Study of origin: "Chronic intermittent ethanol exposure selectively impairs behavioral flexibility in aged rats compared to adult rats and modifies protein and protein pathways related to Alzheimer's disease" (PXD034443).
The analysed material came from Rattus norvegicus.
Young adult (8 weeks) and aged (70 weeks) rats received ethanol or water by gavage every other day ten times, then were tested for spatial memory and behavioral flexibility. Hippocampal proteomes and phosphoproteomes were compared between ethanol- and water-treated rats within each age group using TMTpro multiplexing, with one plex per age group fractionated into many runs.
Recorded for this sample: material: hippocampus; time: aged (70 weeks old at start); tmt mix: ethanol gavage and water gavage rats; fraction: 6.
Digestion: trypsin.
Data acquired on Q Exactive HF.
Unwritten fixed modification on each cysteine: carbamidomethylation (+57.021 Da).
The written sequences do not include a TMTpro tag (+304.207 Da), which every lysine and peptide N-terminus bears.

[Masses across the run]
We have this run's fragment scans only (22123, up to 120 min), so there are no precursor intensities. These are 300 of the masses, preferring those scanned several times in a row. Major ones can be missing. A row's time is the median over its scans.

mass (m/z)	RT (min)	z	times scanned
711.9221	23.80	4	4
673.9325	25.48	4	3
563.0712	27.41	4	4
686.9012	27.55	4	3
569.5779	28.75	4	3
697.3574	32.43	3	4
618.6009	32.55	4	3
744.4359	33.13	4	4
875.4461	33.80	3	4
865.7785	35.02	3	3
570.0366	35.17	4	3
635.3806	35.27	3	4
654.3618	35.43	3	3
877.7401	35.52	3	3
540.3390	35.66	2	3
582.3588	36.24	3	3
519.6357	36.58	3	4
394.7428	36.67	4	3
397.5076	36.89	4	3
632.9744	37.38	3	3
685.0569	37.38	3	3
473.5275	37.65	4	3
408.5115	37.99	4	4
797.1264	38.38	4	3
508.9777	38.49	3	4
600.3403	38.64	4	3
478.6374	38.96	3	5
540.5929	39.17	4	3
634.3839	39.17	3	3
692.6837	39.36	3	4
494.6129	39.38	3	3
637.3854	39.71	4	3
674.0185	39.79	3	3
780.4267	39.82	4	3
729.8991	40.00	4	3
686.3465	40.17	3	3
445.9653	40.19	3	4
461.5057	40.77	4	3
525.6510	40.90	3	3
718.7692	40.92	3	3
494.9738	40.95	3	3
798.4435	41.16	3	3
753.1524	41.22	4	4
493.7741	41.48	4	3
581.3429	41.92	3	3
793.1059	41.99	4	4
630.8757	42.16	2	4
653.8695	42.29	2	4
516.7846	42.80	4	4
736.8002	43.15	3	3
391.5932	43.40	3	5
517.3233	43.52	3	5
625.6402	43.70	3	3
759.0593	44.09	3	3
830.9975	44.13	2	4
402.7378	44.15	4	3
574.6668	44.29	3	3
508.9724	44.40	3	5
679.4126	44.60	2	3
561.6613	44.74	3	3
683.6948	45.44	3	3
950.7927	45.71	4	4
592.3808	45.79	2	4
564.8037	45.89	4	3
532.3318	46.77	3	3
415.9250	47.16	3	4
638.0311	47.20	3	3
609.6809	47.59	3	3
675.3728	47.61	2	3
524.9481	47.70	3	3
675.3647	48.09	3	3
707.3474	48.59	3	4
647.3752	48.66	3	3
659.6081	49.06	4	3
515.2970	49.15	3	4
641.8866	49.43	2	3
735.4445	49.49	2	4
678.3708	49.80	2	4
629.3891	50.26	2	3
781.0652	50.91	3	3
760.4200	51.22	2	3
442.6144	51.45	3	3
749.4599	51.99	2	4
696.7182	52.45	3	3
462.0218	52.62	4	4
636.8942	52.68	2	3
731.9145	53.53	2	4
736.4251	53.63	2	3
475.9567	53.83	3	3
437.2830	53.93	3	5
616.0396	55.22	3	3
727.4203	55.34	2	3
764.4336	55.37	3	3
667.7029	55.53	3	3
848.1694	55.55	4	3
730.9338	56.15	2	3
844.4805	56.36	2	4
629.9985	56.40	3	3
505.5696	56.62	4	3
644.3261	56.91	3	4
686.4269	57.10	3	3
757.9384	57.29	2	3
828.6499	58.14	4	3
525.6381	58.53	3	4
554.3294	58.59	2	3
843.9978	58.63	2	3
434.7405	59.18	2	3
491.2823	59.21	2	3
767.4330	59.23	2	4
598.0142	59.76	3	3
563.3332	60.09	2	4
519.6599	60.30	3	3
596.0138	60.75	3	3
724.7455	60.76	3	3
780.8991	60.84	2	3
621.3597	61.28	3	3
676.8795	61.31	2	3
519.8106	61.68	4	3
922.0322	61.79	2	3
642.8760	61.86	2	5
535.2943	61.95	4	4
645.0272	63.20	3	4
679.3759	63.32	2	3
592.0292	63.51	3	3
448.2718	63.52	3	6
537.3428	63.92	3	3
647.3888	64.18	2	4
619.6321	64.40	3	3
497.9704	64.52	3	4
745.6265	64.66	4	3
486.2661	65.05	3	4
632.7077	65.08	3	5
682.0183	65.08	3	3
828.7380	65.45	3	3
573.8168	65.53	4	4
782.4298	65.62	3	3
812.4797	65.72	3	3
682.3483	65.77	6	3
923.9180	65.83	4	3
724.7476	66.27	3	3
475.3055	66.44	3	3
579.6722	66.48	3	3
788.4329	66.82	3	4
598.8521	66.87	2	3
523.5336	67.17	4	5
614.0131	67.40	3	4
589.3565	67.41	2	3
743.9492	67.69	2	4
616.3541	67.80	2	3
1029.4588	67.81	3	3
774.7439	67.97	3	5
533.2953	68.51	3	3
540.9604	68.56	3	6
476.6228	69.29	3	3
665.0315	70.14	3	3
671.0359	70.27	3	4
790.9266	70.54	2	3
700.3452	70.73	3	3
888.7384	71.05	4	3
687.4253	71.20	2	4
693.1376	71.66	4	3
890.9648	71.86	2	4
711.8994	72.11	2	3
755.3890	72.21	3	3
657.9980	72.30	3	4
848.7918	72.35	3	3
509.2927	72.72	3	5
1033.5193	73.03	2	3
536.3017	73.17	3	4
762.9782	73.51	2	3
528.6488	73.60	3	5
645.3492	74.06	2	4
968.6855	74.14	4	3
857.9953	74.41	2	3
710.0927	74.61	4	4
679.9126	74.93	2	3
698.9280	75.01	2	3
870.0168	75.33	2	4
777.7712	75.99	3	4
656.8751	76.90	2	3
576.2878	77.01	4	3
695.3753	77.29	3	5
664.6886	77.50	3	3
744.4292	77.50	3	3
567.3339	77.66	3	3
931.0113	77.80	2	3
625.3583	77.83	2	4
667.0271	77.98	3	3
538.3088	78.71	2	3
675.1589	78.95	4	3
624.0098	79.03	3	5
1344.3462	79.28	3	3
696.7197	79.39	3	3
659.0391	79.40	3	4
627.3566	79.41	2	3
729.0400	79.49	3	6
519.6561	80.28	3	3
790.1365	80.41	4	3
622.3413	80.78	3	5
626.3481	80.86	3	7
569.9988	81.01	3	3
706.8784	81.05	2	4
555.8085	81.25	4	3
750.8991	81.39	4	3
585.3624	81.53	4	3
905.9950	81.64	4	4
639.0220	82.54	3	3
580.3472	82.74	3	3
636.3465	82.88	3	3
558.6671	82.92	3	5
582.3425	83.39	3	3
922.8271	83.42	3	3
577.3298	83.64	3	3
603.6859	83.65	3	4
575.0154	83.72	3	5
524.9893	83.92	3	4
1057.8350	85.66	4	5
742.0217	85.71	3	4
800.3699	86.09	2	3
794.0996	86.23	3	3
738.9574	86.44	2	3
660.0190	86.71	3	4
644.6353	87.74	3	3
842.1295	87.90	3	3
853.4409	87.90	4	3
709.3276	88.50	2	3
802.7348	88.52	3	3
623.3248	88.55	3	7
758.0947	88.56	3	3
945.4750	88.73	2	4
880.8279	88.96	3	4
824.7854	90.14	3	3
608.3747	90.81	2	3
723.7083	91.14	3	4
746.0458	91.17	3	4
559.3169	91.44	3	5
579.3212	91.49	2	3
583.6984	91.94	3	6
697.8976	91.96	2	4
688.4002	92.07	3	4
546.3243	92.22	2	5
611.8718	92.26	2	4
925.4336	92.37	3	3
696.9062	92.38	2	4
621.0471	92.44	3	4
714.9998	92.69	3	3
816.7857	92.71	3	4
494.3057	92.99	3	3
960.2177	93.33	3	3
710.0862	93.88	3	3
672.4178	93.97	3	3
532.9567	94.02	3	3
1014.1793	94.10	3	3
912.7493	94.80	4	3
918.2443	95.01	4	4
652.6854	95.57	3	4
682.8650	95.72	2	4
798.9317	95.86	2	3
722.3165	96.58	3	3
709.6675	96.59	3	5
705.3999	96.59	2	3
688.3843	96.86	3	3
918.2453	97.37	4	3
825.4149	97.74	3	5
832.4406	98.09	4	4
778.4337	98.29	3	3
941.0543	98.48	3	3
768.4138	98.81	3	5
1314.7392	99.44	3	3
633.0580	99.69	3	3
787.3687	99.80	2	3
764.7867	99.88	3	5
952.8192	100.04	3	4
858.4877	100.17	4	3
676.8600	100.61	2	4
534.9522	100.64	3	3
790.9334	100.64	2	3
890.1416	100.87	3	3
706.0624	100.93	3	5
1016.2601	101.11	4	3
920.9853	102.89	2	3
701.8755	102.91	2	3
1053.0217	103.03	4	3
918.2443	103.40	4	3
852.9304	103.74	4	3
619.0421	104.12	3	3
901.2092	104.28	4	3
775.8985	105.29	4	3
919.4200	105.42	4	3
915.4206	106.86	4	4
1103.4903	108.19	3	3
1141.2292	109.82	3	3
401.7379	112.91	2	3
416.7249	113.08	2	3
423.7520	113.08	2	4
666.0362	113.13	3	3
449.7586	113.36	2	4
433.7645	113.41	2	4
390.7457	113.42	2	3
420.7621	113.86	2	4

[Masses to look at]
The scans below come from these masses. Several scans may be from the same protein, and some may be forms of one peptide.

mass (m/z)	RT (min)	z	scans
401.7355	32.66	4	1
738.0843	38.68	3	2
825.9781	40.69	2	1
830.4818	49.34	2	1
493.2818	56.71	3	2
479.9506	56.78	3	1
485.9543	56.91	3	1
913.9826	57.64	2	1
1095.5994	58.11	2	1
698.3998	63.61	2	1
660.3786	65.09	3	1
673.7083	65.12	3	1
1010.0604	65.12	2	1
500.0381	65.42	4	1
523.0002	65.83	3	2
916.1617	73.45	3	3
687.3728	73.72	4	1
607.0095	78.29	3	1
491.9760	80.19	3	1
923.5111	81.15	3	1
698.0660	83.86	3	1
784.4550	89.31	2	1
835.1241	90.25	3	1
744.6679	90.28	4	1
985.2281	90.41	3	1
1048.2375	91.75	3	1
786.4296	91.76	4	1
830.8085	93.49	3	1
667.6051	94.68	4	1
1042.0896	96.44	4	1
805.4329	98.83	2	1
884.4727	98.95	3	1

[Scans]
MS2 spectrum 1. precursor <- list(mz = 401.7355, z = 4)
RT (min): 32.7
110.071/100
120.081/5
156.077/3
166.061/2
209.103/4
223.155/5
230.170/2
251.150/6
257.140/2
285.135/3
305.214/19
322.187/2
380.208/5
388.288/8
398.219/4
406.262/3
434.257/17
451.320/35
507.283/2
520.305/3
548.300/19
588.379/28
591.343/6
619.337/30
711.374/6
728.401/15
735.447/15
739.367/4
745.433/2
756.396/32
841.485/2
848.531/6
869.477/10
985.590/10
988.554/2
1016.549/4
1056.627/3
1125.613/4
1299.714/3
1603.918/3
Possible identities:
- ENAHLFHK | almost certain
From: Solute carrier organic anion transporter family member 1C1 (Slco1c1, Q9EPZ7)
Peak identities: 451.320 -> y(1), 588.379 -> y(2), 735.447 -> y(3), 848.531 -> y(4), 985.590 -> y(5), 1056.627 -> y(6), 434.257 -> b(1), 548.300 -> b(2), 619.337 -> b(3), 756.396 -> b(4), 869.477 -> b(5), 1016.549 -> b(6), 739.367 -> b(4)-NH3, 406.262 -> a(1), 520.305 -> a(2), 591.343 -> a(3), 728.401 -> a(4), 841.485 -> a(5), 988.554 -> a(6), 1603.918 -> precursor, 209.103 -> internal-AH, 223.155 -> internal-HL-CO, 251.150 -> internal-HL, 257.140 -> internal-FH-CO, 285.135 -> internal-FH, 322.187 -> internal-AHL, 398.219 -> internal-HLF, 110.071 -> immonium H, 120.081 -> immonium F, 305.214 -> cleaved tag

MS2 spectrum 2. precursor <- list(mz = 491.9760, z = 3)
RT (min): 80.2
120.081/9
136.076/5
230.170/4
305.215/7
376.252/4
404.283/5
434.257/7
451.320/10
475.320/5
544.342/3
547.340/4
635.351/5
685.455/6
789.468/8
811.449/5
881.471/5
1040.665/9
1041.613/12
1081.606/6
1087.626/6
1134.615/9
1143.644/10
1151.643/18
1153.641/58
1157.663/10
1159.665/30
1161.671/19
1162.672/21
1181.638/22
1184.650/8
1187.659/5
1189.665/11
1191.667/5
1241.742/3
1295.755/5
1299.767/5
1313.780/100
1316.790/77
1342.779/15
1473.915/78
Possible identities:
- ELLEIVK with a sodium ion in place of a proton (+21.982 Da) (unlocalised) | about even
From: S-adenosylmethionine synthase isoform type-2 (Mat2a, P18298), if the peptide is right
Peak identities: 451.320 -> y(1), 1040.665 -> y(6), 434.257 -> b(1), 547.340 -> b(2), 811.449 -> b(4), 1473.915 -> precursor, 305.215 -> cleaved tag

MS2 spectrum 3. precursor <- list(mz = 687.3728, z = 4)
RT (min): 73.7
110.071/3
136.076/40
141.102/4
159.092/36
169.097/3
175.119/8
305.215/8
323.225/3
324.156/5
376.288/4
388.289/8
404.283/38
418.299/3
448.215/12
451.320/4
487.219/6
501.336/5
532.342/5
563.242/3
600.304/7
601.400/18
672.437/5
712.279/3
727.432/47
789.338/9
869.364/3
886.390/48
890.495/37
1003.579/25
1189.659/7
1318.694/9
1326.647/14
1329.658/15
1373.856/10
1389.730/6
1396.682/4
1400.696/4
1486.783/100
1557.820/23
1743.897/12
Possible identities:
- VPPEYLWAPAKPPEDASDR | almost certain
From: Selenoprotein M (Selenom, A0A0G2JZZ4)
Peak identities: 175.119 -> y(1), 448.215 -> y(4), 563.242 -> y(5), 789.338 -> y(7), 886.390 -> y(8), 1318.694 -> y(9), 1389.730 -> y(10), 1486.783 -> y(11), 1557.820 -> y(12), 1743.897 -> y(13), 404.283 -> b(1), 501.336 -> b(2), 727.432 -> b(4), 890.495 -> b(5), 1003.579 -> b(6), 1189.659 -> b(7), 869.364 -> y(8)-NH3, 376.288 -> a(1), 141.102 -> internal-AP-CO, 169.097 -> internal-AP, 324.156 -> internal-PPE, 487.219 -> internal-PPEY, 600.304 -> internal-PPEYL, 601.400 -> internal-PAK, 672.437 -> internal-APAK, 136.076 -> immonium Y, 159.092 -> immonium W, 305.215 -> cleaved tag

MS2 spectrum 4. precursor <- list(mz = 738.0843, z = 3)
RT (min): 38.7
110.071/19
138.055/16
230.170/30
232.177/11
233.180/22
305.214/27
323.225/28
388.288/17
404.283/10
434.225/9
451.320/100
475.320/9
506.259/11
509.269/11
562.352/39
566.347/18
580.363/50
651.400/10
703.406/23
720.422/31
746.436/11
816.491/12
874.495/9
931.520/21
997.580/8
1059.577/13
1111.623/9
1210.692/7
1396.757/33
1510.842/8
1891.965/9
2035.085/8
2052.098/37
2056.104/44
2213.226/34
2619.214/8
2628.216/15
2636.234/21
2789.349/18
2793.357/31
Possible identities: unassigned

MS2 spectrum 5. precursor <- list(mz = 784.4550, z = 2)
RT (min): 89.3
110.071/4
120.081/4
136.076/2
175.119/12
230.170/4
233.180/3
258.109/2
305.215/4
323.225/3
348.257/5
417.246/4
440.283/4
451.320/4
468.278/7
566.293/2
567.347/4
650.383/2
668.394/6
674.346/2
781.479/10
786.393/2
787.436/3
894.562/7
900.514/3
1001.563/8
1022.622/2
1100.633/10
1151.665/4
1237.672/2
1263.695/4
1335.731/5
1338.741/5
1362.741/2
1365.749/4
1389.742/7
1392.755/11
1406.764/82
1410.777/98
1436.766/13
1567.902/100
Possible identities:
- YVTLLQELER | almost certain
From: Rho guanine nucleotide exchange factor 6 (Arhgef6, Q5XXR3)
Peak identities: 175.119 -> y(1), 417.246 -> y(3), 674.346 -> y(5), 787.436 -> y(6), 900.514 -> y(7), 1001.563 -> y(8), 1100.633 -> y(9), 468.278 -> b(1), 567.347 -> b(2), 668.394 -> b(3), 781.479 -> b(4), 894.562 -> b(5), 1022.622 -> b(6), 1151.665 -> b(7), 650.383 -> b(3)-H2O, 440.283 -> a(1), 1567.902 -> precursor, 136.076 -> immonium Y, 305.215 -> cleaved tag

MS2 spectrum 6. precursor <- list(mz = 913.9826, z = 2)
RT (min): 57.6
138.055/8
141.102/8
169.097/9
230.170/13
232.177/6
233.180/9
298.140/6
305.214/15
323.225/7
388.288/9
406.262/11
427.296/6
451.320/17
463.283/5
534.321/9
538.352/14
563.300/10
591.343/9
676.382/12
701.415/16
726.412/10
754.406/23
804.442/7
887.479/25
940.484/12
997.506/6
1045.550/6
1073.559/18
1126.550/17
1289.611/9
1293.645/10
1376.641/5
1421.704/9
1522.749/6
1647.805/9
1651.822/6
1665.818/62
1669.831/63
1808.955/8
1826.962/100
Possible identities:
- TGAGYWGEYSK | almost certain
From: Sphingomyelin phosphodiesterase (Smpd1, Q5XIA6)
Peak identities: 451.320 -> y(1), 538.352 -> y(2), 701.415 -> y(3), 887.479 -> y(5), 1073.559 -> y(6), 1293.645 -> y(8), 1421.704 -> y(10), 406.262 -> b(1), 463.283 -> b(2), 534.321 -> b(3), 591.343 -> b(4), 754.406 -> b(5), 940.484 -> b(6), 997.506 -> b(7), 1126.550 -> b(8), 1289.611 -> b(9), 1376.641 -> b(10), 726.412 -> a(5), 1826.962 -> precursor, 305.214 -> cleaved tag

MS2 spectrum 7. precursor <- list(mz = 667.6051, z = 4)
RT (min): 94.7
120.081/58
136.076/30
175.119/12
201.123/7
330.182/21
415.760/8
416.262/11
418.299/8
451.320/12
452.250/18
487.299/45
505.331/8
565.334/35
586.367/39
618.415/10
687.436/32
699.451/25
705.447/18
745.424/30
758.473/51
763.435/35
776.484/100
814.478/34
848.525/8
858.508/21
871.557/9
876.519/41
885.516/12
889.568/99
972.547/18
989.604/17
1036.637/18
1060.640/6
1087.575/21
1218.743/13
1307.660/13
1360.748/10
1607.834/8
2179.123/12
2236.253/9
Possible identities:
- M[Oxidation]LPTIIADNAGYDSADLVAQLR | almost certain
From: T-complex protein 1 subunit beta (Cct2, Q5XIM9)
Peak identities: 175.119 -> y(1), 416.262 -> y(3), 487.299 -> y(4), 586.367 -> y(5), 699.451 -> y(6), 814.478 -> y(7), 885.516 -> y(8), 972.547 -> y(9), 1087.575 -> y(10), 1307.660 -> y(12), 452.250 -> b(1), 565.334 -> b(2), 763.435 -> b(4), 876.519 -> b(5), 989.604 -> b(6), 1060.640 -> b(7), 1360.748 -> b(10), 745.424 -> b(4)-H2O, 858.508 -> b(5)-H2O, 848.525 -> a(5), 136.076 -> immonium Y

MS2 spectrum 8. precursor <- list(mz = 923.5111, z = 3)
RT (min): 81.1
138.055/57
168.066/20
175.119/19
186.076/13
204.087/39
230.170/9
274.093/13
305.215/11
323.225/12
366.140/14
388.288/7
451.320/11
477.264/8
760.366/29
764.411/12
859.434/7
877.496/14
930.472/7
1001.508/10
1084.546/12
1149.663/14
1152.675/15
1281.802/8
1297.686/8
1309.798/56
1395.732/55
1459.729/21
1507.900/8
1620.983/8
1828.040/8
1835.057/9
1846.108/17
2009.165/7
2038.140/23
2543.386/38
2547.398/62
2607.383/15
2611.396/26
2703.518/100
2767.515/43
Possible identities:
- GDTSVLKPTLM[Oxidation]AAVPEIMDR | almost certain
From: Fatty acid CoA ligase Acsl3 (Acsl3, Q63151)
Peak identities: 175.119 -> y(1), 760.366 -> y(6), 859.434 -> y(7), 930.472 -> y(8), 1001.508 -> y(9), 1459.729 -> y(13), 477.264 -> b(2), 764.411 -> b(5), 877.496 -> b(6), 1309.798 -> b(7), 1507.900 -> b(9), 1620.983 -> b(10), 2009.165 -> b(14), 1084.546 -> y(10)-CH4SO, 1395.732 -> y(13)-CH4SO, 1828.040 -> y(14)-CH4SO, 1281.802 -> a(7), 305.215 -> cleaved tag

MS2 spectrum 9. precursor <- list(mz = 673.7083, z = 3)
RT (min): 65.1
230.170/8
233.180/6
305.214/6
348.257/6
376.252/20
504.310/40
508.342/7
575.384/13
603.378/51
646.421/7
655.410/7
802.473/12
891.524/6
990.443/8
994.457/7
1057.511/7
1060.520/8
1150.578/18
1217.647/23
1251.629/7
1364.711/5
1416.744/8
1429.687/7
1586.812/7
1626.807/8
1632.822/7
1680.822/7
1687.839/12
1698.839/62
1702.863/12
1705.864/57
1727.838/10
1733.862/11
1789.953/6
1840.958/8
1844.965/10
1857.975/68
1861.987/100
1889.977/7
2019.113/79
Possible identities:
- AQVAQPGGDTIFGK, carrying a sodium ion in place of a proton (+21.982 Da) at an undetermined site | highly likely
From: Adenosine 5'-monophosphoramidase HINT1 (Hint1, P62959)
Peak identities: 508.342 -> y(2), 655.410 -> y(3), 1217.647 -> y(9), 1416.744 -> y(11), 376.252 -> b(1), 504.310 -> b(2), 603.378 -> b(3), 802.473 -> b(5), 1150.578 -> b(9), 1251.629 -> b(10), 1364.711 -> b(11), 348.257 -> a(1), 575.384 -> a(3), 2019.113 -> precursor, 305.214 -> cleaved tag

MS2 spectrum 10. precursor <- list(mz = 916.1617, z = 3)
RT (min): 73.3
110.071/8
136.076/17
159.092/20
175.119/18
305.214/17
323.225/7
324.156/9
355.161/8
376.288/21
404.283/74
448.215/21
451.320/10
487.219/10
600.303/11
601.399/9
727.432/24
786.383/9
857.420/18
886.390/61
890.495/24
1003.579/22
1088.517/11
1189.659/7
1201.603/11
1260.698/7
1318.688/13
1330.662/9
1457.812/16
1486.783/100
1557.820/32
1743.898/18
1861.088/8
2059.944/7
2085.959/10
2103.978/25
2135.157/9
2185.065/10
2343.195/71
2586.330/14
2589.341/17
The same neutral mass as scan 3, in a different charge state and at about the same time. The peaks in common include that scan's b(7), y(1), y(4), y(8), y(9), y(11), y(12) and y(13).
Possible identities:
- VPPEYLWAPAKPPEDASDR | almost certain
From: Selenoprotein M (Selenom, A0A0G2JZZ4)
Peak identities: 175.119 -> y(1), 448.215 -> y(4), 886.390 -> y(8), 1318.688 -> y(9), 1486.783 -> y(11), 1557.820 -> y(12), 1743.898 -> y(13), 2343.195 -> y(18), 404.283 -> b(1), 727.432 -> b(4), 890.495 -> b(5), 1003.579 -> b(6), 1189.659 -> b(7), 1260.698 -> b(8), 1861.088 -> b(11), 376.288 -> a(1), 324.156 -> internal-PPE, 487.219 -> internal-PPEY, 600.303 -> internal-PPEYL, 601.399 -> internal-PAK, 786.383 -> internal-PPEYLW, 136.076 -> immonium Y, 159.092 -> immonium W, 305.214 -> cleaved tag

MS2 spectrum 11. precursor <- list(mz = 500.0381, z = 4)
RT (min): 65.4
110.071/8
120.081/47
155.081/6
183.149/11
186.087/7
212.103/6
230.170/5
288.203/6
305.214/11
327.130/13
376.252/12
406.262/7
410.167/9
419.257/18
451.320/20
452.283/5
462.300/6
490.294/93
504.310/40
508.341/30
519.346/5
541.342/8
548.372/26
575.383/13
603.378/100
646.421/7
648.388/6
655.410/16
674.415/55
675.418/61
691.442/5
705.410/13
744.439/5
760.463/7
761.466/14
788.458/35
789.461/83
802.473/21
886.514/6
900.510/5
Compared with scan 9, this peptide measures about 21.98 Da lighter. The peaks in common include that scan's b(1), b(2), b(3), b(5), y(2) and y(3).
Possible identities:
- AQVAQPGGDTIFGK | almost certain
From: Adenosine 5'-monophosphoramidase HINT1 (Hint1, P62959)
Peak identities: 451.320 -> y(1), 508.341 -> y(2), 655.410 -> y(3), 376.252 -> b(1), 504.310 -> b(2), 603.378 -> b(3), 674.415 -> b(4), 802.473 -> b(5), 575.383 -> a(3), 646.421 -> a(4), 155.081 -> internal-PG, 212.103 -> internal-PGG, 327.130 -> internal-PGGD, 120.081 -> immonium F, 305.214 -> cleaved tag

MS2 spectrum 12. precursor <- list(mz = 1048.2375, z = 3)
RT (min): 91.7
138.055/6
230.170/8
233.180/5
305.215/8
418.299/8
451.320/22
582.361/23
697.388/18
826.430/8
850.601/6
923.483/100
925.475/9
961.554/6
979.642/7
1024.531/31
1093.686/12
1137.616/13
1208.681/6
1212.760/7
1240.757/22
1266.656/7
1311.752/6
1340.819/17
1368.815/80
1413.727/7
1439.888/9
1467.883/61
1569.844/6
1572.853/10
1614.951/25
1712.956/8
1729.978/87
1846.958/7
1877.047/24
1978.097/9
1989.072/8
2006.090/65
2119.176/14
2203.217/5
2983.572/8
Possible identities:
- IKENFQVFDFELTPEDMK | almost certain
From: Aldo-keto reductase family 1 member C15 (Akr1c15, D3ZF77)
Peak identities: 451.320 -> y(1), 582.361 -> y(2), 697.388 -> y(3), 826.430 -> y(4), 923.483 -> y(5), 1024.531 -> y(6), 1137.616 -> y(7), 1266.656 -> y(8), 1413.727 -> y(9), 418.299 -> b(1), 850.601 -> b(2), 979.642 -> b(3), 1093.686 -> b(4), 1240.757 -> b(5), 1368.815 -> b(6), 1467.883 -> b(7), 1614.951 -> b(8), 1729.978 -> b(9), 1877.047 -> b(10), 2006.090 -> b(11), 2119.176 -> b(12), 1712.956 -> b(9)-NH3, 1989.072 -> b(11)-NH3, 1212.760 -> a(5), 1340.819 -> a(6), 1439.888 -> a(7), 1978.097 -> a(11), 305.215 -> cleaved tag

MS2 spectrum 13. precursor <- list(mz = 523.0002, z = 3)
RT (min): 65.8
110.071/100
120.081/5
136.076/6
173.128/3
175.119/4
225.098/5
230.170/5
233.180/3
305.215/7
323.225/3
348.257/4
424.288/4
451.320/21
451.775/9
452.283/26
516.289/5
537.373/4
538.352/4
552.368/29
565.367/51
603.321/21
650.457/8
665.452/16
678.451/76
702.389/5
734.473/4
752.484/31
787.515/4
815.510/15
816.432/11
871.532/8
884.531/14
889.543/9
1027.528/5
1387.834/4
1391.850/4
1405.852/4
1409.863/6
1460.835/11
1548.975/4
Possible identities:
- FLLHSLTK | almost certain
From: Intraflagellar transport protein 122 homolog (Ift122, A0ABK0LHF1)
Peak identities: 451.320 -> y(1), 552.368 -> y(2), 665.452 -> y(3), 752.484 -> y(4), 889.543 -> y(5), 452.283 -> b(1), 565.367 -> b(2), 678.451 -> b(3), 815.510 -> b(4), 451.775 -> b(5)²⁺, 734.473 -> y(4)-H2O, 871.532 -> y(5)-H2O, 884.531 -> b(5)-H2O, 424.288 -> a(1), 537.373 -> a(2), 650.457 -> a(3), 787.515 -> a(4), 225.098 -> internal-HS, 110.071 -> immonium H, 120.081 -> immonium F, 305.215 -> cleaved tag

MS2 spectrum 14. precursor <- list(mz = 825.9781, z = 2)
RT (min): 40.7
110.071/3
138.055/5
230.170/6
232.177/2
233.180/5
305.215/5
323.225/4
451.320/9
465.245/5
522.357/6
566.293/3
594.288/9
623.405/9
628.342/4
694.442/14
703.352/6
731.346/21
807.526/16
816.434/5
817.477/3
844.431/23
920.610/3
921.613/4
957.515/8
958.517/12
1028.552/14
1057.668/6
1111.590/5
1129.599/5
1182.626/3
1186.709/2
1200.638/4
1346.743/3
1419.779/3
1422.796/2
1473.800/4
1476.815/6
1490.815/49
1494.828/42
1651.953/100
Possible identities:
- CEHLLATAK | almost certain
From: peptidylprolyl isomerase (Fkbp15, A0A8I6A7U0)
Peak identities: 451.320 -> y(1), 522.357 -> y(2), 623.405 -> y(3), 694.442 -> y(4), 807.526 -> y(5), 920.610 -> y(6), 1057.668 -> y(7), 1186.709 -> y(8), 465.245 -> b(1), 594.288 -> b(2), 731.346 -> b(3), 844.431 -> b(4), 957.515 -> b(5), 1028.552 -> b(6), 1129.599 -> b(7), 1200.638 -> b(8), 1111.590 -> b(7)-H2O, 1182.626 -> b(8)-H2O, 566.293 -> a(2), 703.352 -> a(3), 816.434 -> a(4), 110.071 -> immonium H, 305.215 -> cleaved tag, 921.613 -> y(6) isotope

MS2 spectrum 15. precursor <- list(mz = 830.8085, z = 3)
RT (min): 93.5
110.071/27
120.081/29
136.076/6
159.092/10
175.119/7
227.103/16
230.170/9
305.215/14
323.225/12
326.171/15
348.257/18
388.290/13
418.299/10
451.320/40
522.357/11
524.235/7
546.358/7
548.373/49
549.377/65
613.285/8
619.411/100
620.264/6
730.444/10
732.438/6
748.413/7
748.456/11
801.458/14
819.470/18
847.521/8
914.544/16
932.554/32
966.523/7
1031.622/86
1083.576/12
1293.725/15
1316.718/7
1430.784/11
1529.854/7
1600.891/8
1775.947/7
Possible identities:
- IQWSIVPEVSEAVEPAK | almost certain
From: GRAM domain containing 4 (Gramd4, A0ABK0L2H7)
Peak identities: 451.320 -> y(1), 522.357 -> y(2), 619.411 -> y(3), 748.456 -> y(4), 847.521 -> y(5), 418.299 -> b(1), 546.358 -> b(2), 732.438 -> b(3), 819.470 -> b(4), 932.554 -> b(5), 1031.622 -> b(6), 730.444 -> y(4)-H2O, 801.458 -> b(4)-H2O, 914.544 -> b(5)-H2O, 227.103 -> internal-PE, 326.171 -> internal-VPE, 613.285 -> internal-PEVSEA, 159.092 -> immonium W, 305.215 -> cleaved tag

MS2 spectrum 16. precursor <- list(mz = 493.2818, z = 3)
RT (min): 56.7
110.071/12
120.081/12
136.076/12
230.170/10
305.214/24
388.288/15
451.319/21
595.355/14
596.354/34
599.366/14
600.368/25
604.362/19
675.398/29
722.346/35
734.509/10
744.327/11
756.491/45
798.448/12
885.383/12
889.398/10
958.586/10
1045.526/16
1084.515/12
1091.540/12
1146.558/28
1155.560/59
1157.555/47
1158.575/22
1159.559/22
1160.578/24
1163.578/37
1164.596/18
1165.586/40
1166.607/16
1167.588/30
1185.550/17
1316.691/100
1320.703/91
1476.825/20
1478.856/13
Possible identities: no confident match

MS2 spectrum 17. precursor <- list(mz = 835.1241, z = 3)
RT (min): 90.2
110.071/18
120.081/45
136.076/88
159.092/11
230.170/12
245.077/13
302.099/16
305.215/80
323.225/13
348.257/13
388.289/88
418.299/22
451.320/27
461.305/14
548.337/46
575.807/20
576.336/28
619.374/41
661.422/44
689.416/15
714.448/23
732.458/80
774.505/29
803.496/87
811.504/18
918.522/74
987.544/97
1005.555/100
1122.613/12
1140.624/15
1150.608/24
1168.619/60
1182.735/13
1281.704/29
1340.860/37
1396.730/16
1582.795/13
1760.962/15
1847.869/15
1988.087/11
Possible identities:
- LGGSLADSYLDEGFLLD[Dehydrated]K | highly likely
From: T-complex protein 1 subunit beta (Cct2, Q5XIM9)
Peak identities: 451.320 -> y(1), 548.337 -> y(2), 661.422 -> y(3), 774.505 -> y(4), 418.299 -> b(1), 619.374 -> b(4), 732.458 -> b(5), 803.496 -> b(6), 918.522 -> b(7), 1005.555 -> b(8), 1168.619 -> b(9), 1281.704 -> b(10), 1396.730 -> b(11), 1582.795 -> b(13), 714.448 -> b(5)-H2O, 987.544 -> b(8)-H2O, 1150.608 -> b(9)-H2O, 1140.624 -> a(9), 245.077 -> internal-DE, 302.099 -> internal-DEG, 120.081 -> immonium F, 136.076 -> immonium Y, 305.215 -> cleaved tag

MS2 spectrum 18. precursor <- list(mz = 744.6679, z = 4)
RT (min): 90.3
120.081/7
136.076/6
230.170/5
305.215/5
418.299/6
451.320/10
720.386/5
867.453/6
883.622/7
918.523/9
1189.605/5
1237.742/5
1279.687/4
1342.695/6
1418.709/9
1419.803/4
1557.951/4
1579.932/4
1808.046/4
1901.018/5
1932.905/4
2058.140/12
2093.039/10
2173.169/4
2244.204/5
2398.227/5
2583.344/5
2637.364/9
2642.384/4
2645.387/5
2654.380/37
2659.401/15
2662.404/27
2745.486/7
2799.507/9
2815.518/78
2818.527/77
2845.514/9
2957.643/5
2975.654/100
Possible identities:
- LGGSLADSYLDEGFLLDKK with a sodium ion in place of a proton (+21.982 Da) (unlocalised) | about even
From: T-complex protein 1 subunit beta (Cct2, Q5XIM9), if the peptide is right
Peak identities: 451.320 -> y(1), 883.622 -> y(2), 1557.951 -> y(8), 1808.046 -> y(10), 2058.140 -> y(12), 2173.169 -> y(13), 2244.204 -> y(14), 1279.687 -> y(18)²⁺, 418.299 -> b(1), 918.523 -> b(7), 1418.709 -> b(11), 2093.039 -> b(17), 2975.654 -> precursor, 120.081 -> immonium F, 136.076 -> immonium Y, 305.215 -> cleaved tag

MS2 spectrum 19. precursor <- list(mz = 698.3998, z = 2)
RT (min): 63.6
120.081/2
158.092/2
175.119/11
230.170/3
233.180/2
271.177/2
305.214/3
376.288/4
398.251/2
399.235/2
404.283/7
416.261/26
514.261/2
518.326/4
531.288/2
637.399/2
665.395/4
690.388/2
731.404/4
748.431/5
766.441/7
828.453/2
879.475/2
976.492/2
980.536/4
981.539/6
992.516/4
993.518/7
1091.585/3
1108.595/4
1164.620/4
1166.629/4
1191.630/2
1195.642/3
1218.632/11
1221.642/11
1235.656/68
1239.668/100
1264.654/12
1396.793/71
Possible identities:
- VNFTVDQIR | almost certain
From: Elongation factor 2 (Eef2, P05197)
Peak identities: 175.119 -> y(1), 416.261 -> y(3), 531.288 -> y(4), 731.404 -> y(6), 992.516 -> y(8), 404.283 -> b(1), 518.326 -> b(2), 665.395 -> b(3), 766.441 -> b(4), 980.536 -> b(6), 1108.595 -> b(7), 158.092 -> y(1)-NH3, 271.177 -> y(2)-NH3, 398.251 -> y(3)-H2O, 399.235 -> y(3)-NH3, 514.261 -> y(4)-NH3, 748.431 -> b(4)-H2O, 376.288 -> a(1), 637.399 -> a(3), 120.081 -> immonium F, 305.214 -> cleaved tag

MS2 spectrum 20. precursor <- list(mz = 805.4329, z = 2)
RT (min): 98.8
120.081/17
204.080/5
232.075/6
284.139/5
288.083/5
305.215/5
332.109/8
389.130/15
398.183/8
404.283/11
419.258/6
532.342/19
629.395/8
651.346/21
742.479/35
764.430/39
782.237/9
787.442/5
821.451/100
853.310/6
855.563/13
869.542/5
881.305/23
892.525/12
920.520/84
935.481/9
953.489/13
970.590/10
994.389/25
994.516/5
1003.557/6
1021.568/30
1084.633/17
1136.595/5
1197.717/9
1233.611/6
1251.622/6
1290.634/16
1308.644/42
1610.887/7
Possible identities:
- NLPLIDNICAY | almost certain
From: Fatty acid CoA ligase Acsl3 (Acsl3, Q63151)
Peak identities: 419.258 -> b(1), 532.342 -> b(2), 629.395 -> b(3), 742.479 -> b(4), 855.563 -> b(5), 970.590 -> b(6), 1084.633 -> b(7), 1197.717 -> b(8), 305.215 -> cleaved tag

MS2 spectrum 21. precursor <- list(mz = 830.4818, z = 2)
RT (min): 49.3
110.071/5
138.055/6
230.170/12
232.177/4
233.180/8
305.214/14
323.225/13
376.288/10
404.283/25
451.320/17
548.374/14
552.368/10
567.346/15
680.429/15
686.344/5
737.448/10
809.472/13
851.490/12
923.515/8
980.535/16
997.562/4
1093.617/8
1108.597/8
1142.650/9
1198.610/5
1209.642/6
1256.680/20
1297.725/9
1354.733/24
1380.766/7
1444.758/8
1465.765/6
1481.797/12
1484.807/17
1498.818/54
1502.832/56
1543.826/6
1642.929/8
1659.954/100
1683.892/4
Possible identities:
- VYLENGQTK | almost certain
From: FERM and PDZ domain-containing protein 4 (Frmpd4, A0A8I6ALA6)
Peak identities: 451.320 -> y(1), 552.368 -> y(2), 737.448 -> y(4), 851.490 -> y(5), 1093.617 -> y(7), 1256.680 -> y(8), 404.283 -> b(1), 567.346 -> b(2), 680.429 -> b(3), 809.472 -> b(4), 923.515 -> b(5), 980.535 -> b(6), 1108.597 -> b(7), 1209.642 -> b(8), 376.288 -> a(1), 1659.954 -> precursor, 305.214 -> cleaved tag

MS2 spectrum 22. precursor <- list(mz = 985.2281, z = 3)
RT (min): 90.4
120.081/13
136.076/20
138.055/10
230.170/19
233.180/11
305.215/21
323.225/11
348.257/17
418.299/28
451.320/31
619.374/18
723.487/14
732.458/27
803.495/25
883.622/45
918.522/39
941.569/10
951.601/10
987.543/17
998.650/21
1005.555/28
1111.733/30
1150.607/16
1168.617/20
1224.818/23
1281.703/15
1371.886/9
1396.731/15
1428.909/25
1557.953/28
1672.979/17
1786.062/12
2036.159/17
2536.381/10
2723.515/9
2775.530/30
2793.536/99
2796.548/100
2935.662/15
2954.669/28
Relative to scan 17, this peptide measures about 450.31 Da heavier. The peaks in common include that scan's b(5), b(6), b(7), b(8), b(9), b(10), b(11) and y(1). Moved by the same mass: scan 17's y(2) to 998.650 (y(3) here), y(3) to 1111.733 (y(4) here), y(4) to 1224.818 (y(5) here).
Possible identities:
- LGGSLADSYLDEGFLLDKK | almost certain
From: T-complex protein 1 subunit beta (Cct2, Q5XIM9)
Peak identities: 451.320 -> y(1), 883.622 -> y(2), 998.650 -> y(3), 1111.733 -> y(4), 1224.818 -> y(5), 1371.886 -> y(6), 1428.909 -> y(7), 1557.953 -> y(8), 1672.979 -> y(9), 1786.062 -> y(10), 2036.159 -> y(12), 2536.381 -> y(18), 418.299 -> b(1), 619.374 -> b(4), 732.458 -> b(5), 803.495 -> b(6), 918.522 -> b(7), 1005.555 -> b(8), 1168.617 -> b(9), 1281.703 -> b(10), 1396.731 -> b(11), 987.543 -> b(8)-H2O, 1150.607 -> b(9)-H2O, 120.081 -> immonium F, 136.076 -> immonium Y, 305.215 -> cleaved tag

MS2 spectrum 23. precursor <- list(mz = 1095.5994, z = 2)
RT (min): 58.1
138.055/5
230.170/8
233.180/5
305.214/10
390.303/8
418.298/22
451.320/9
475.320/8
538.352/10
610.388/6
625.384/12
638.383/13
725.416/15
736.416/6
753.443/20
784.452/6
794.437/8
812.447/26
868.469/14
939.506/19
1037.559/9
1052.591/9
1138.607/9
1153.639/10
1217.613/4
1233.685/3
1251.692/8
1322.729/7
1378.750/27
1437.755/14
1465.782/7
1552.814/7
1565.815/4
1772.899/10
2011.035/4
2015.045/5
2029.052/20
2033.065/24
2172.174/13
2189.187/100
Possible identities:
- IGYSSPQTLADQSSK | almost certain
From: Fatty acid CoA ligase Acsl3 (Acsl3, Q63151)
Peak identities: 451.320 -> y(1), 538.352 -> y(2), 625.384 -> y(3), 753.443 -> y(4), 868.469 -> y(5), 939.506 -> y(6), 1052.591 -> y(7), 1153.639 -> y(8), 1378.750 -> y(10), 1465.782 -> y(11), 1552.814 -> y(12), 1772.899 -> y(14), 418.298 -> b(1), 475.320 -> b(2), 638.383 -> b(3), 725.416 -> b(4), 812.447 -> b(5), 1037.559 -> b(7), 1138.607 -> b(8), 1251.692 -> b(9), 1322.729 -> b(10), 1437.755 -> b(11), 1565.815 -> b(12), 736.416 -> y(4)-NH3, 794.437 -> b(5)-H2O, 1233.685 -> b(9)-H2O, 390.303 -> a(1), 610.388 -> a(3), 784.452 -> a(5), 305.214 -> cleaved tag

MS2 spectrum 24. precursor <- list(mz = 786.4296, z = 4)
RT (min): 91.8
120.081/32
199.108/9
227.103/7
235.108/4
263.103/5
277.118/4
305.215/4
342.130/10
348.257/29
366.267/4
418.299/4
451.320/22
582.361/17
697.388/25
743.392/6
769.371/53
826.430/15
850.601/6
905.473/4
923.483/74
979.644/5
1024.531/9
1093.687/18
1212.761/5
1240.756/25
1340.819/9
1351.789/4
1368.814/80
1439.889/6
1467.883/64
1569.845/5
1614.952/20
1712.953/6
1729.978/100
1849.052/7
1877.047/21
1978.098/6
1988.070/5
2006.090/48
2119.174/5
Same neutral mass as scan 12, at another charge and at about the same time. Shared peaks include that scan's b(11), b(12), y(1), y(2), y(3), y(4), y(5) and y(6).
Possible identities:
- IKENFQVFDFELTPEDMK | almost certain
From: Aldo-keto reductase family 1 member C15 (Akr1c15, D3ZF77)
Peak identities: 451.320 -> y(1), 582.361 -> y(2), 697.388 -> y(3), 826.430 -> y(4), 923.483 -> y(5), 1024.531 -> y(6), 418.299 -> b(1), 850.601 -> b(2), 979.644 -> b(3), 1093.687 -> b(4), 1240.756 -> b(5), 1368.814 -> b(6), 1467.883 -> b(7), 1614.952 -> b(8), 1729.978 -> b(9), 1877.047 -> b(10), 2006.090 -> b(11), 2119.174 -> b(12), 905.473 -> y(5)-H2O, 1351.789 -> b(6)-NH3, 1712.953 -> b(9)-NH3, 1988.070 -> b(11)-H2O, 1212.761 -> a(5), 1340.819 -> a(6), 1439.889 -> a(7), 1849.052 -> a(10), 1978.098 -> a(11), 199.108 -> internal-TP, 227.103 -> internal-PE, 235.108 -> internal-FD-CO, 263.103 -> internal-FD, 277.118 -> internal-FE, 342.130 -> internal-PED, 120.081 -> immonium F, 305.215 -> cleaved tag

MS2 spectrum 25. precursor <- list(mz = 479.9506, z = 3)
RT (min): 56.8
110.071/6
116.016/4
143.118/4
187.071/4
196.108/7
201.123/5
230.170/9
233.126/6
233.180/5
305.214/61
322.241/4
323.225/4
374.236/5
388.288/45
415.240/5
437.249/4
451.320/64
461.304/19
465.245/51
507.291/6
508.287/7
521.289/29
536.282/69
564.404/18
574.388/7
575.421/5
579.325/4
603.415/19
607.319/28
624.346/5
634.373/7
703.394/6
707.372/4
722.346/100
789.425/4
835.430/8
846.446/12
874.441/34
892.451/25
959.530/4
Possible identities: unidentified

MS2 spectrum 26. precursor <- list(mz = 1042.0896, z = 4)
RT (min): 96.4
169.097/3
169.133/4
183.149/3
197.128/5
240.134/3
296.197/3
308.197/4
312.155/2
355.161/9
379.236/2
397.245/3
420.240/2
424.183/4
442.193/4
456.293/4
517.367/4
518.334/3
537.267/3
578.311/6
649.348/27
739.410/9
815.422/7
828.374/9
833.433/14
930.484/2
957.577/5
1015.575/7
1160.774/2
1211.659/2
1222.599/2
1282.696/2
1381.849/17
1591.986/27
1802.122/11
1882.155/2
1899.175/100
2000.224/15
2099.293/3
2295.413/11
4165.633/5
Possible identities:
- DSAAPSPIPAADSLSADPVVTPPLPLPLKPGEPALR | highly likely
From: peptidylprolyl isomerase (Fkbp15, A0A8I6A7U0)
Peak identities: 456.293 -> y(4), 739.410 -> y(7), 1381.849 -> y(10), 1591.986 -> y(12), 1802.122 -> y(14), 1899.175 -> y(15), 2000.224 -> y(16), 2099.293 -> y(17), 2295.413 -> y(19), 420.240 -> b(1), 578.311 -> b(3), 649.348 -> b(4), 833.433 -> b(6), 930.484 -> b(7), 1211.659 -> b(10), 1282.696 -> b(11), 1882.155 -> y(15)-NH3, 815.422 -> b(6)-H2O, 169.097 -> internal-AP, 169.133 -> internal-PV-CO, 197.128 -> internal-PV, 240.134 -> internal-AAP, 296.197 -> internal-PVV, 308.197 -> internal-PIP, 312.155 -> internal-DPV, 355.161 -> internal-PAAD, 379.236 -> internal-PIPA, 397.245 -> internal-PVVT, 442.193 -> internal-PAADS, 518.334 -> internal-PPLPL

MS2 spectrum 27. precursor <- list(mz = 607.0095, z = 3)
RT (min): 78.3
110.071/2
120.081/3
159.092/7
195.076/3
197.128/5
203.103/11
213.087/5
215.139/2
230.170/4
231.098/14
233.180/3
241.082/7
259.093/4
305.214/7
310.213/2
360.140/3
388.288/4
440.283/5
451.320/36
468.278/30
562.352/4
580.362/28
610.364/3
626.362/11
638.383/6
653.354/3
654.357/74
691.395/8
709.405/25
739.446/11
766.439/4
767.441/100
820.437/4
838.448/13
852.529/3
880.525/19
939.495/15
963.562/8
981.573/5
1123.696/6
Possible identities:
- YWLITEEEK | almost certain
From: F-box only protein 3 (Fbxo3, D4ABP9)
Peak identities: 451.320 -> y(1), 580.362 -> y(2), 709.405 -> y(3), 838.448 -> y(4), 939.495 -> y(5), 468.278 -> b(1), 654.357 -> b(2), 767.441 -> b(3), 880.525 -> b(4), 981.573 -> b(5), 562.352 -> y(2)-H2O, 691.395 -> y(3)-H2O, 820.437 -> y(4)-H2O, 963.562 -> b(5)-H2O, 440.283 -> a(1), 626.362 -> a(2), 739.446 -> a(3), 852.529 -> a(4), 197.128 -> internal-IT-H2O, 203.103 -> internal-TE-CO, 213.087 -> internal-TE-H2O, 215.139 -> internal-IT, 231.098 -> internal-TE, 241.082 -> internal-EE-H2O, 259.093 -> internal-EE, 360.140 -> internal-TEE, 159.092 -> immonium W, 305.214 -> cleaved tag

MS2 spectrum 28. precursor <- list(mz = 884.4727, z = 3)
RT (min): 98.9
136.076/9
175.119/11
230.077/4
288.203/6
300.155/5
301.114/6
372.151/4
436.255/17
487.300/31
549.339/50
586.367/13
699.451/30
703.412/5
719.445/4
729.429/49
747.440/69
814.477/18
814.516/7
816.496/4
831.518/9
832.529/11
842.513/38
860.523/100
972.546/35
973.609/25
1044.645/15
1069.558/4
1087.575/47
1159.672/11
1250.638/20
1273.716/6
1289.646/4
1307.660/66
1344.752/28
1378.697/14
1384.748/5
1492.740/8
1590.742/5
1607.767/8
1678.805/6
Relative to scan 7, the neutral mass is about 16.00 Da lighter. The peaks in common include that scan's y(1), y(4), y(5), y(6), y(7), y(9), y(10) and y(12). Moved by the same mass: scan 7's b(1) to 436.255, b(2) to 549.339, b(4) to 747.440, b(5) to 860.523, b(6) to 973.609.
Possible identities:
- MLPTIIADNAGYDSADLVAQLR | almost certain
From: T-complex protein 1 subunit beta (Cct2, Q5XIM9)
Peak identities: 175.119 -> y(1), 288.203 -> y(2), 487.300 -> y(4), 586.367 -> y(5), 699.451 -> y(6), 814.477 -> y(7), 972.546 -> y(9), 1087.575 -> y(10), 1250.638 -> y(11), 1307.660 -> y(12), 1378.697 -> y(13), 1492.740 -> y(14), 1607.767 -> y(15), 1678.805 -> y(16), 436.255 -> b(1), 549.339 -> b(2), 747.440 -> b(4), 860.523 -> b(5), 973.609 -> b(6), 1044.645 -> b(7), 1159.672 -> b(8), 1273.716 -> b(9), 1344.752 -> b(10), 1069.558 -> y(10)-H2O, 1289.646 -> y(12)-H2O, 1590.742 -> y(15)-NH3, 729.429 -> b(4)-H2O, 842.513 -> b(5)-H2O, 1384.748 -> b(11)-NH3, 719.445 -> a(4), 832.529 -> a(5), 230.077 -> internal-DN, 300.155 -> internal-IAD, 301.114 -> internal-ADN, 372.151 -> internal-ADNA, 136.076 -> immonium Y

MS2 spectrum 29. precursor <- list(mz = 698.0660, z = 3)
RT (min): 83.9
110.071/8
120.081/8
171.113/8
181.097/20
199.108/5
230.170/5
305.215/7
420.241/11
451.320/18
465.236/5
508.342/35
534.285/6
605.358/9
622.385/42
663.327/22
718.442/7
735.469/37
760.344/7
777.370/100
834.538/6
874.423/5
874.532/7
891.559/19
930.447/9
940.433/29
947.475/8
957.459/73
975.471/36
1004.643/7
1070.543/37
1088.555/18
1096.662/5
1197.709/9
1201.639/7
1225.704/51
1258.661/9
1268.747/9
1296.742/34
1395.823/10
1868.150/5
Possible identities:
- N[Deamidated]NENPTLLGVLNGK | highly likely
From: 1-acyl-sn-glycerol-3-phosphate acyltransferase delta (Agpat4, Q924S1)
Peak identities: 451.320 -> y(1), 508.342 -> y(2), 622.385 -> y(3), 735.469 -> y(4), 834.538 -> y(5), 891.559 -> y(6), 1004.643 -> y(7), 420.241 -> b(1), 534.285 -> b(2), 663.327 -> b(3), 777.370 -> b(4), 874.423 -> b(5), 975.471 -> b(6), 1088.555 -> b(7), 1201.639 -> b(8), 1258.661 -> b(9), 605.358 -> y(3)-NH3, 718.442 -> y(4)-NH3, 874.532 -> y(6)-NH3, 760.344 -> b(4)-NH3, 957.459 -> b(6)-H2O, 1070.543 -> b(7)-H2O, 947.475 -> a(6), 171.113 -> internal-LG, 181.097 -> internal-PT-H2O, 199.108 -> internal-PT, 305.215 -> cleaved tag

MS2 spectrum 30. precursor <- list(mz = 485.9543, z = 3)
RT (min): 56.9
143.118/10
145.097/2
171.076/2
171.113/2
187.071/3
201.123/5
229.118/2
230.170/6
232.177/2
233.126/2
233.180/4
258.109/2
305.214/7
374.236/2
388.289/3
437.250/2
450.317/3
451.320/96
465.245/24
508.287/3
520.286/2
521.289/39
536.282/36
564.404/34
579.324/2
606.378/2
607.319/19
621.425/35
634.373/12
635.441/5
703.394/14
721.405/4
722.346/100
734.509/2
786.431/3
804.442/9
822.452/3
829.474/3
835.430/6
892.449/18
Possible identities:
- CAADLGLK | almost certain
From: Adenosine 5'-monophosphoramidase HINT1 (Hint1, P62959)
Peak identities: 451.320 -> y(1), 564.404 -> y(2), 621.425 -> y(3), 734.509 -> y(4), 465.245 -> b(1), 536.282 -> b(2), 607.319 -> b(3), 722.346 -> b(4), 835.430 -> b(5), 892.449 -> b(6), 437.250 -> a(1), 508.287 -> a(2), 579.324 -> a(3), 143.118 -> internal-LG-CO, 171.113 -> internal-LG, 187.071 -> internal-AD, 201.123 -> internal-DL-CO, 229.118 -> internal-DL, 258.109 -> internal-AAD, 305.214 -> cleaved tag

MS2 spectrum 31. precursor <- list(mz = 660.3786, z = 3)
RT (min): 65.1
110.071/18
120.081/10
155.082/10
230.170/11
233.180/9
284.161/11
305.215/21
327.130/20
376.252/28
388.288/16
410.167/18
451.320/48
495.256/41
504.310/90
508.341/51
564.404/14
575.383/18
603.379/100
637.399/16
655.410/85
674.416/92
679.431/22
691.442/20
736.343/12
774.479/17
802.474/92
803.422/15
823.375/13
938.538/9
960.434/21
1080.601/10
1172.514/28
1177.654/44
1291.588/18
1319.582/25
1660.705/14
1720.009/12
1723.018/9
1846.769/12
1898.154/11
Possible identities:
- AQVAQPGGDT[Dehydrated]IFGK | about even
- AQVAQPGGD[Dehydrated]TIFGK | less likely
Too few site-determining ions to place the modification firmly.
From: Adenosine 5'-monophosphoramidase HINT1 (Hint1, P62959)
Peak identities (top candidate): 451.320 -> y(1), 508.341 -> y(2), 655.410 -> y(3), 1080.601 -> y(8), 1177.654 -> y(9), 376.252 -> b(1), 504.310 -> b(2), 603.379 -> b(3), 674.416 -> b(4), 802.474 -> b(5), 637.399 -> y(3)-H2O, 938.538 -> b(7)-H2O, 575.383 -> a(3), 774.479 -> a(5), 155.082 -> internal-PG, 327.130 -> internal-PGGD, 410.167 -> internal-PGGDT[Dehydrated], 120.081 -> immonium F, 305.215 -> cleaved tag

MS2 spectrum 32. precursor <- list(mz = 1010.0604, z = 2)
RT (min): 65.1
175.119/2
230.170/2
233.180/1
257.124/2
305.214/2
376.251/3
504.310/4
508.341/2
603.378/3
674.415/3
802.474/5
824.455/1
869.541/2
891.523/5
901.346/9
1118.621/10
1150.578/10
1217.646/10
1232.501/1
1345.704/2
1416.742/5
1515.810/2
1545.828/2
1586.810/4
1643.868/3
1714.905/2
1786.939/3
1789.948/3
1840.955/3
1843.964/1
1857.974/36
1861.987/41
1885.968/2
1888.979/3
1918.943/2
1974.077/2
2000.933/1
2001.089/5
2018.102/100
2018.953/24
The same neutral mass as scan 9, in a different charge state and at about the same time. The peaks in common include scan 9's b(1), b(2), b(3), b(5), b(9), y(2), y(9) and y(11).
Possible identities:
- AQVAQPGGDTIFGK with a sodium ion in place of a proton (+21.982 Da) (unlocalised) | highly likely
From: Adenosine 5'-monophosphoramidase HINT1 (Hint1, P62959)
Peak identities: 508.341 -> y(2), 869.541 -> y(5), 1217.646 -> y(9), 1345.704 -> y(10), 1416.742 -> y(11), 1515.810 -> y(12), 1643.868 -> y(13), 376.251 -> b(1), 504.310 -> b(2), 603.378 -> b(3), 674.415 -> b(4), 802.474 -> b(5), 1150.578 -> b(9), 305.214 -> cleaved tag

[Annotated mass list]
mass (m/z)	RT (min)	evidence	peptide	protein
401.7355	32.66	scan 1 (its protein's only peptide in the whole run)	ENAHLFHK	Slco1c1 (rests on one peptide)
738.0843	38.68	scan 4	unlabelled	-
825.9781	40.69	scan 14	CEHLLATAK	Fkbp15
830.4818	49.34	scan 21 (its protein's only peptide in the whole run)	VYLENGQTK	Frmpd4 (rests on one peptide)
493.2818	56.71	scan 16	unlabelled	-
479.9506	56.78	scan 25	unlabelled	-
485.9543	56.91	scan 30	CAADLGLK	Hint1
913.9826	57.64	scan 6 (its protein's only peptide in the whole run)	TGAGYWGEYSK	Smpd1 (rests on one peptide)
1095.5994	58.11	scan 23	IGYSSPQTLADQSSK	Acsl3
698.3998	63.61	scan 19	VNFTVDQIR	Eef2
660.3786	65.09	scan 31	AQVAQPGGDT[Dehydrated]IFGK (site uncertain)	Hint1
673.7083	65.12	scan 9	AQVAQPGGDTIFGK with a sodium ion in place of a proton (+21.982 Da) (unlocalised)	Hint1
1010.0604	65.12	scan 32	AQVAQPGGDTIFGK and a sodium ion in place of a proton (+21.982 Da), position not fixed by the fragments	Hint1
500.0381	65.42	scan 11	AQVAQPGGDTIFGK	Hint1
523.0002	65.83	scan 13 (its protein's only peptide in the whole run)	FLLHSLTK	Ift122 (rests on one peptide)
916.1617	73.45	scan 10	VPPEYLWAPAKPPEDASDR	Selenom
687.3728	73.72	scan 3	VPPEYLWAPAKPPEDASDR	Selenom
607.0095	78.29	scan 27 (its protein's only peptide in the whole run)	YWLITEEEK	Fbxo3 (rests on one peptide)
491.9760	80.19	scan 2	ELLEIVK + a sodium ion in place of a proton (+21.982 Da) (site open) (only a guess)	Mat2a, if the peptide is right
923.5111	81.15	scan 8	GDTSVLKPTLM[Oxidation]AAVPEIMDR	Acsl3
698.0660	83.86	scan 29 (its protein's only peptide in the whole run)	N[Deamidated]NENPTLLGVLNGK	Agpat4 (rests on one peptide)
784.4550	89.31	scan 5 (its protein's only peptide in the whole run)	YVTLLQELER	Arhgef6 (rests on one peptide)
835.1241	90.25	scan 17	LGGSLADSYLDEGFLLD[Dehydrated]K	Cct2
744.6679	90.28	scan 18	LGGSLADSYLDEGFLLDKK and a sodium ion in place of a proton (+21.982 Da), position not fixed by the fragments (only a guess)	Cct2, if the peptide is right
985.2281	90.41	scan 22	LGGSLADSYLDEGFLLDKK	Cct2
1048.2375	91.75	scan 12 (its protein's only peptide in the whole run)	IKENFQVFDFELTPEDMK	Akr1c15 (rests on one peptide)
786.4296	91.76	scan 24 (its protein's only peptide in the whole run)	IKENFQVFDFELTPEDMK	Akr1c15 (rests on one peptide)
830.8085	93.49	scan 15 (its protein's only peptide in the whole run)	IQWSIVPEVSEAVEPAK	Gramd4 (rests on one peptide)
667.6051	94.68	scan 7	M[Oxidation]LPTIIADNAGYDSADLVAQLR	Cct2
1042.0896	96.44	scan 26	DSAAPSPIPAADSLSADPVVTPPLPLPLKPGEPALR	Fkbp15
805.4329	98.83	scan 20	NLPLIDNICAY	Acsl3
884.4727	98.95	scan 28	MLPTIIADNAGYDSADLVAQLR	Cct2

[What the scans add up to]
- Scans 7, 17, 22 and 28: 3 peptides of T-complex protein 1 subunit beta (Cct2, Q5XIM9). These scans cover residues 205-223 and 445-466 of its 535 residues. Scan 18 may belong here too.
- Scans 8, 20 and 23: 3 peptides of Fatty acid CoA ligase Acsl3 (Acsl3, Q63151). These scans cover residues 349-363, 370-389 and 603-613 of its 720 residues.
- Scans 9, 11, 30, 31 and 32: 2 peptides of Adenosine 5'-monophosphoramidase HINT1 (Hint1, P62959). These scans cover residues 8-21 and 84-91 of its 126 residues.
- Scans 14 and 26: 2 peptides of peptidylprolyl isomerase (Fkbp15, A0A8I6A7U0). These scans cover residues 306-341 and 809-817 of its 1215 residues.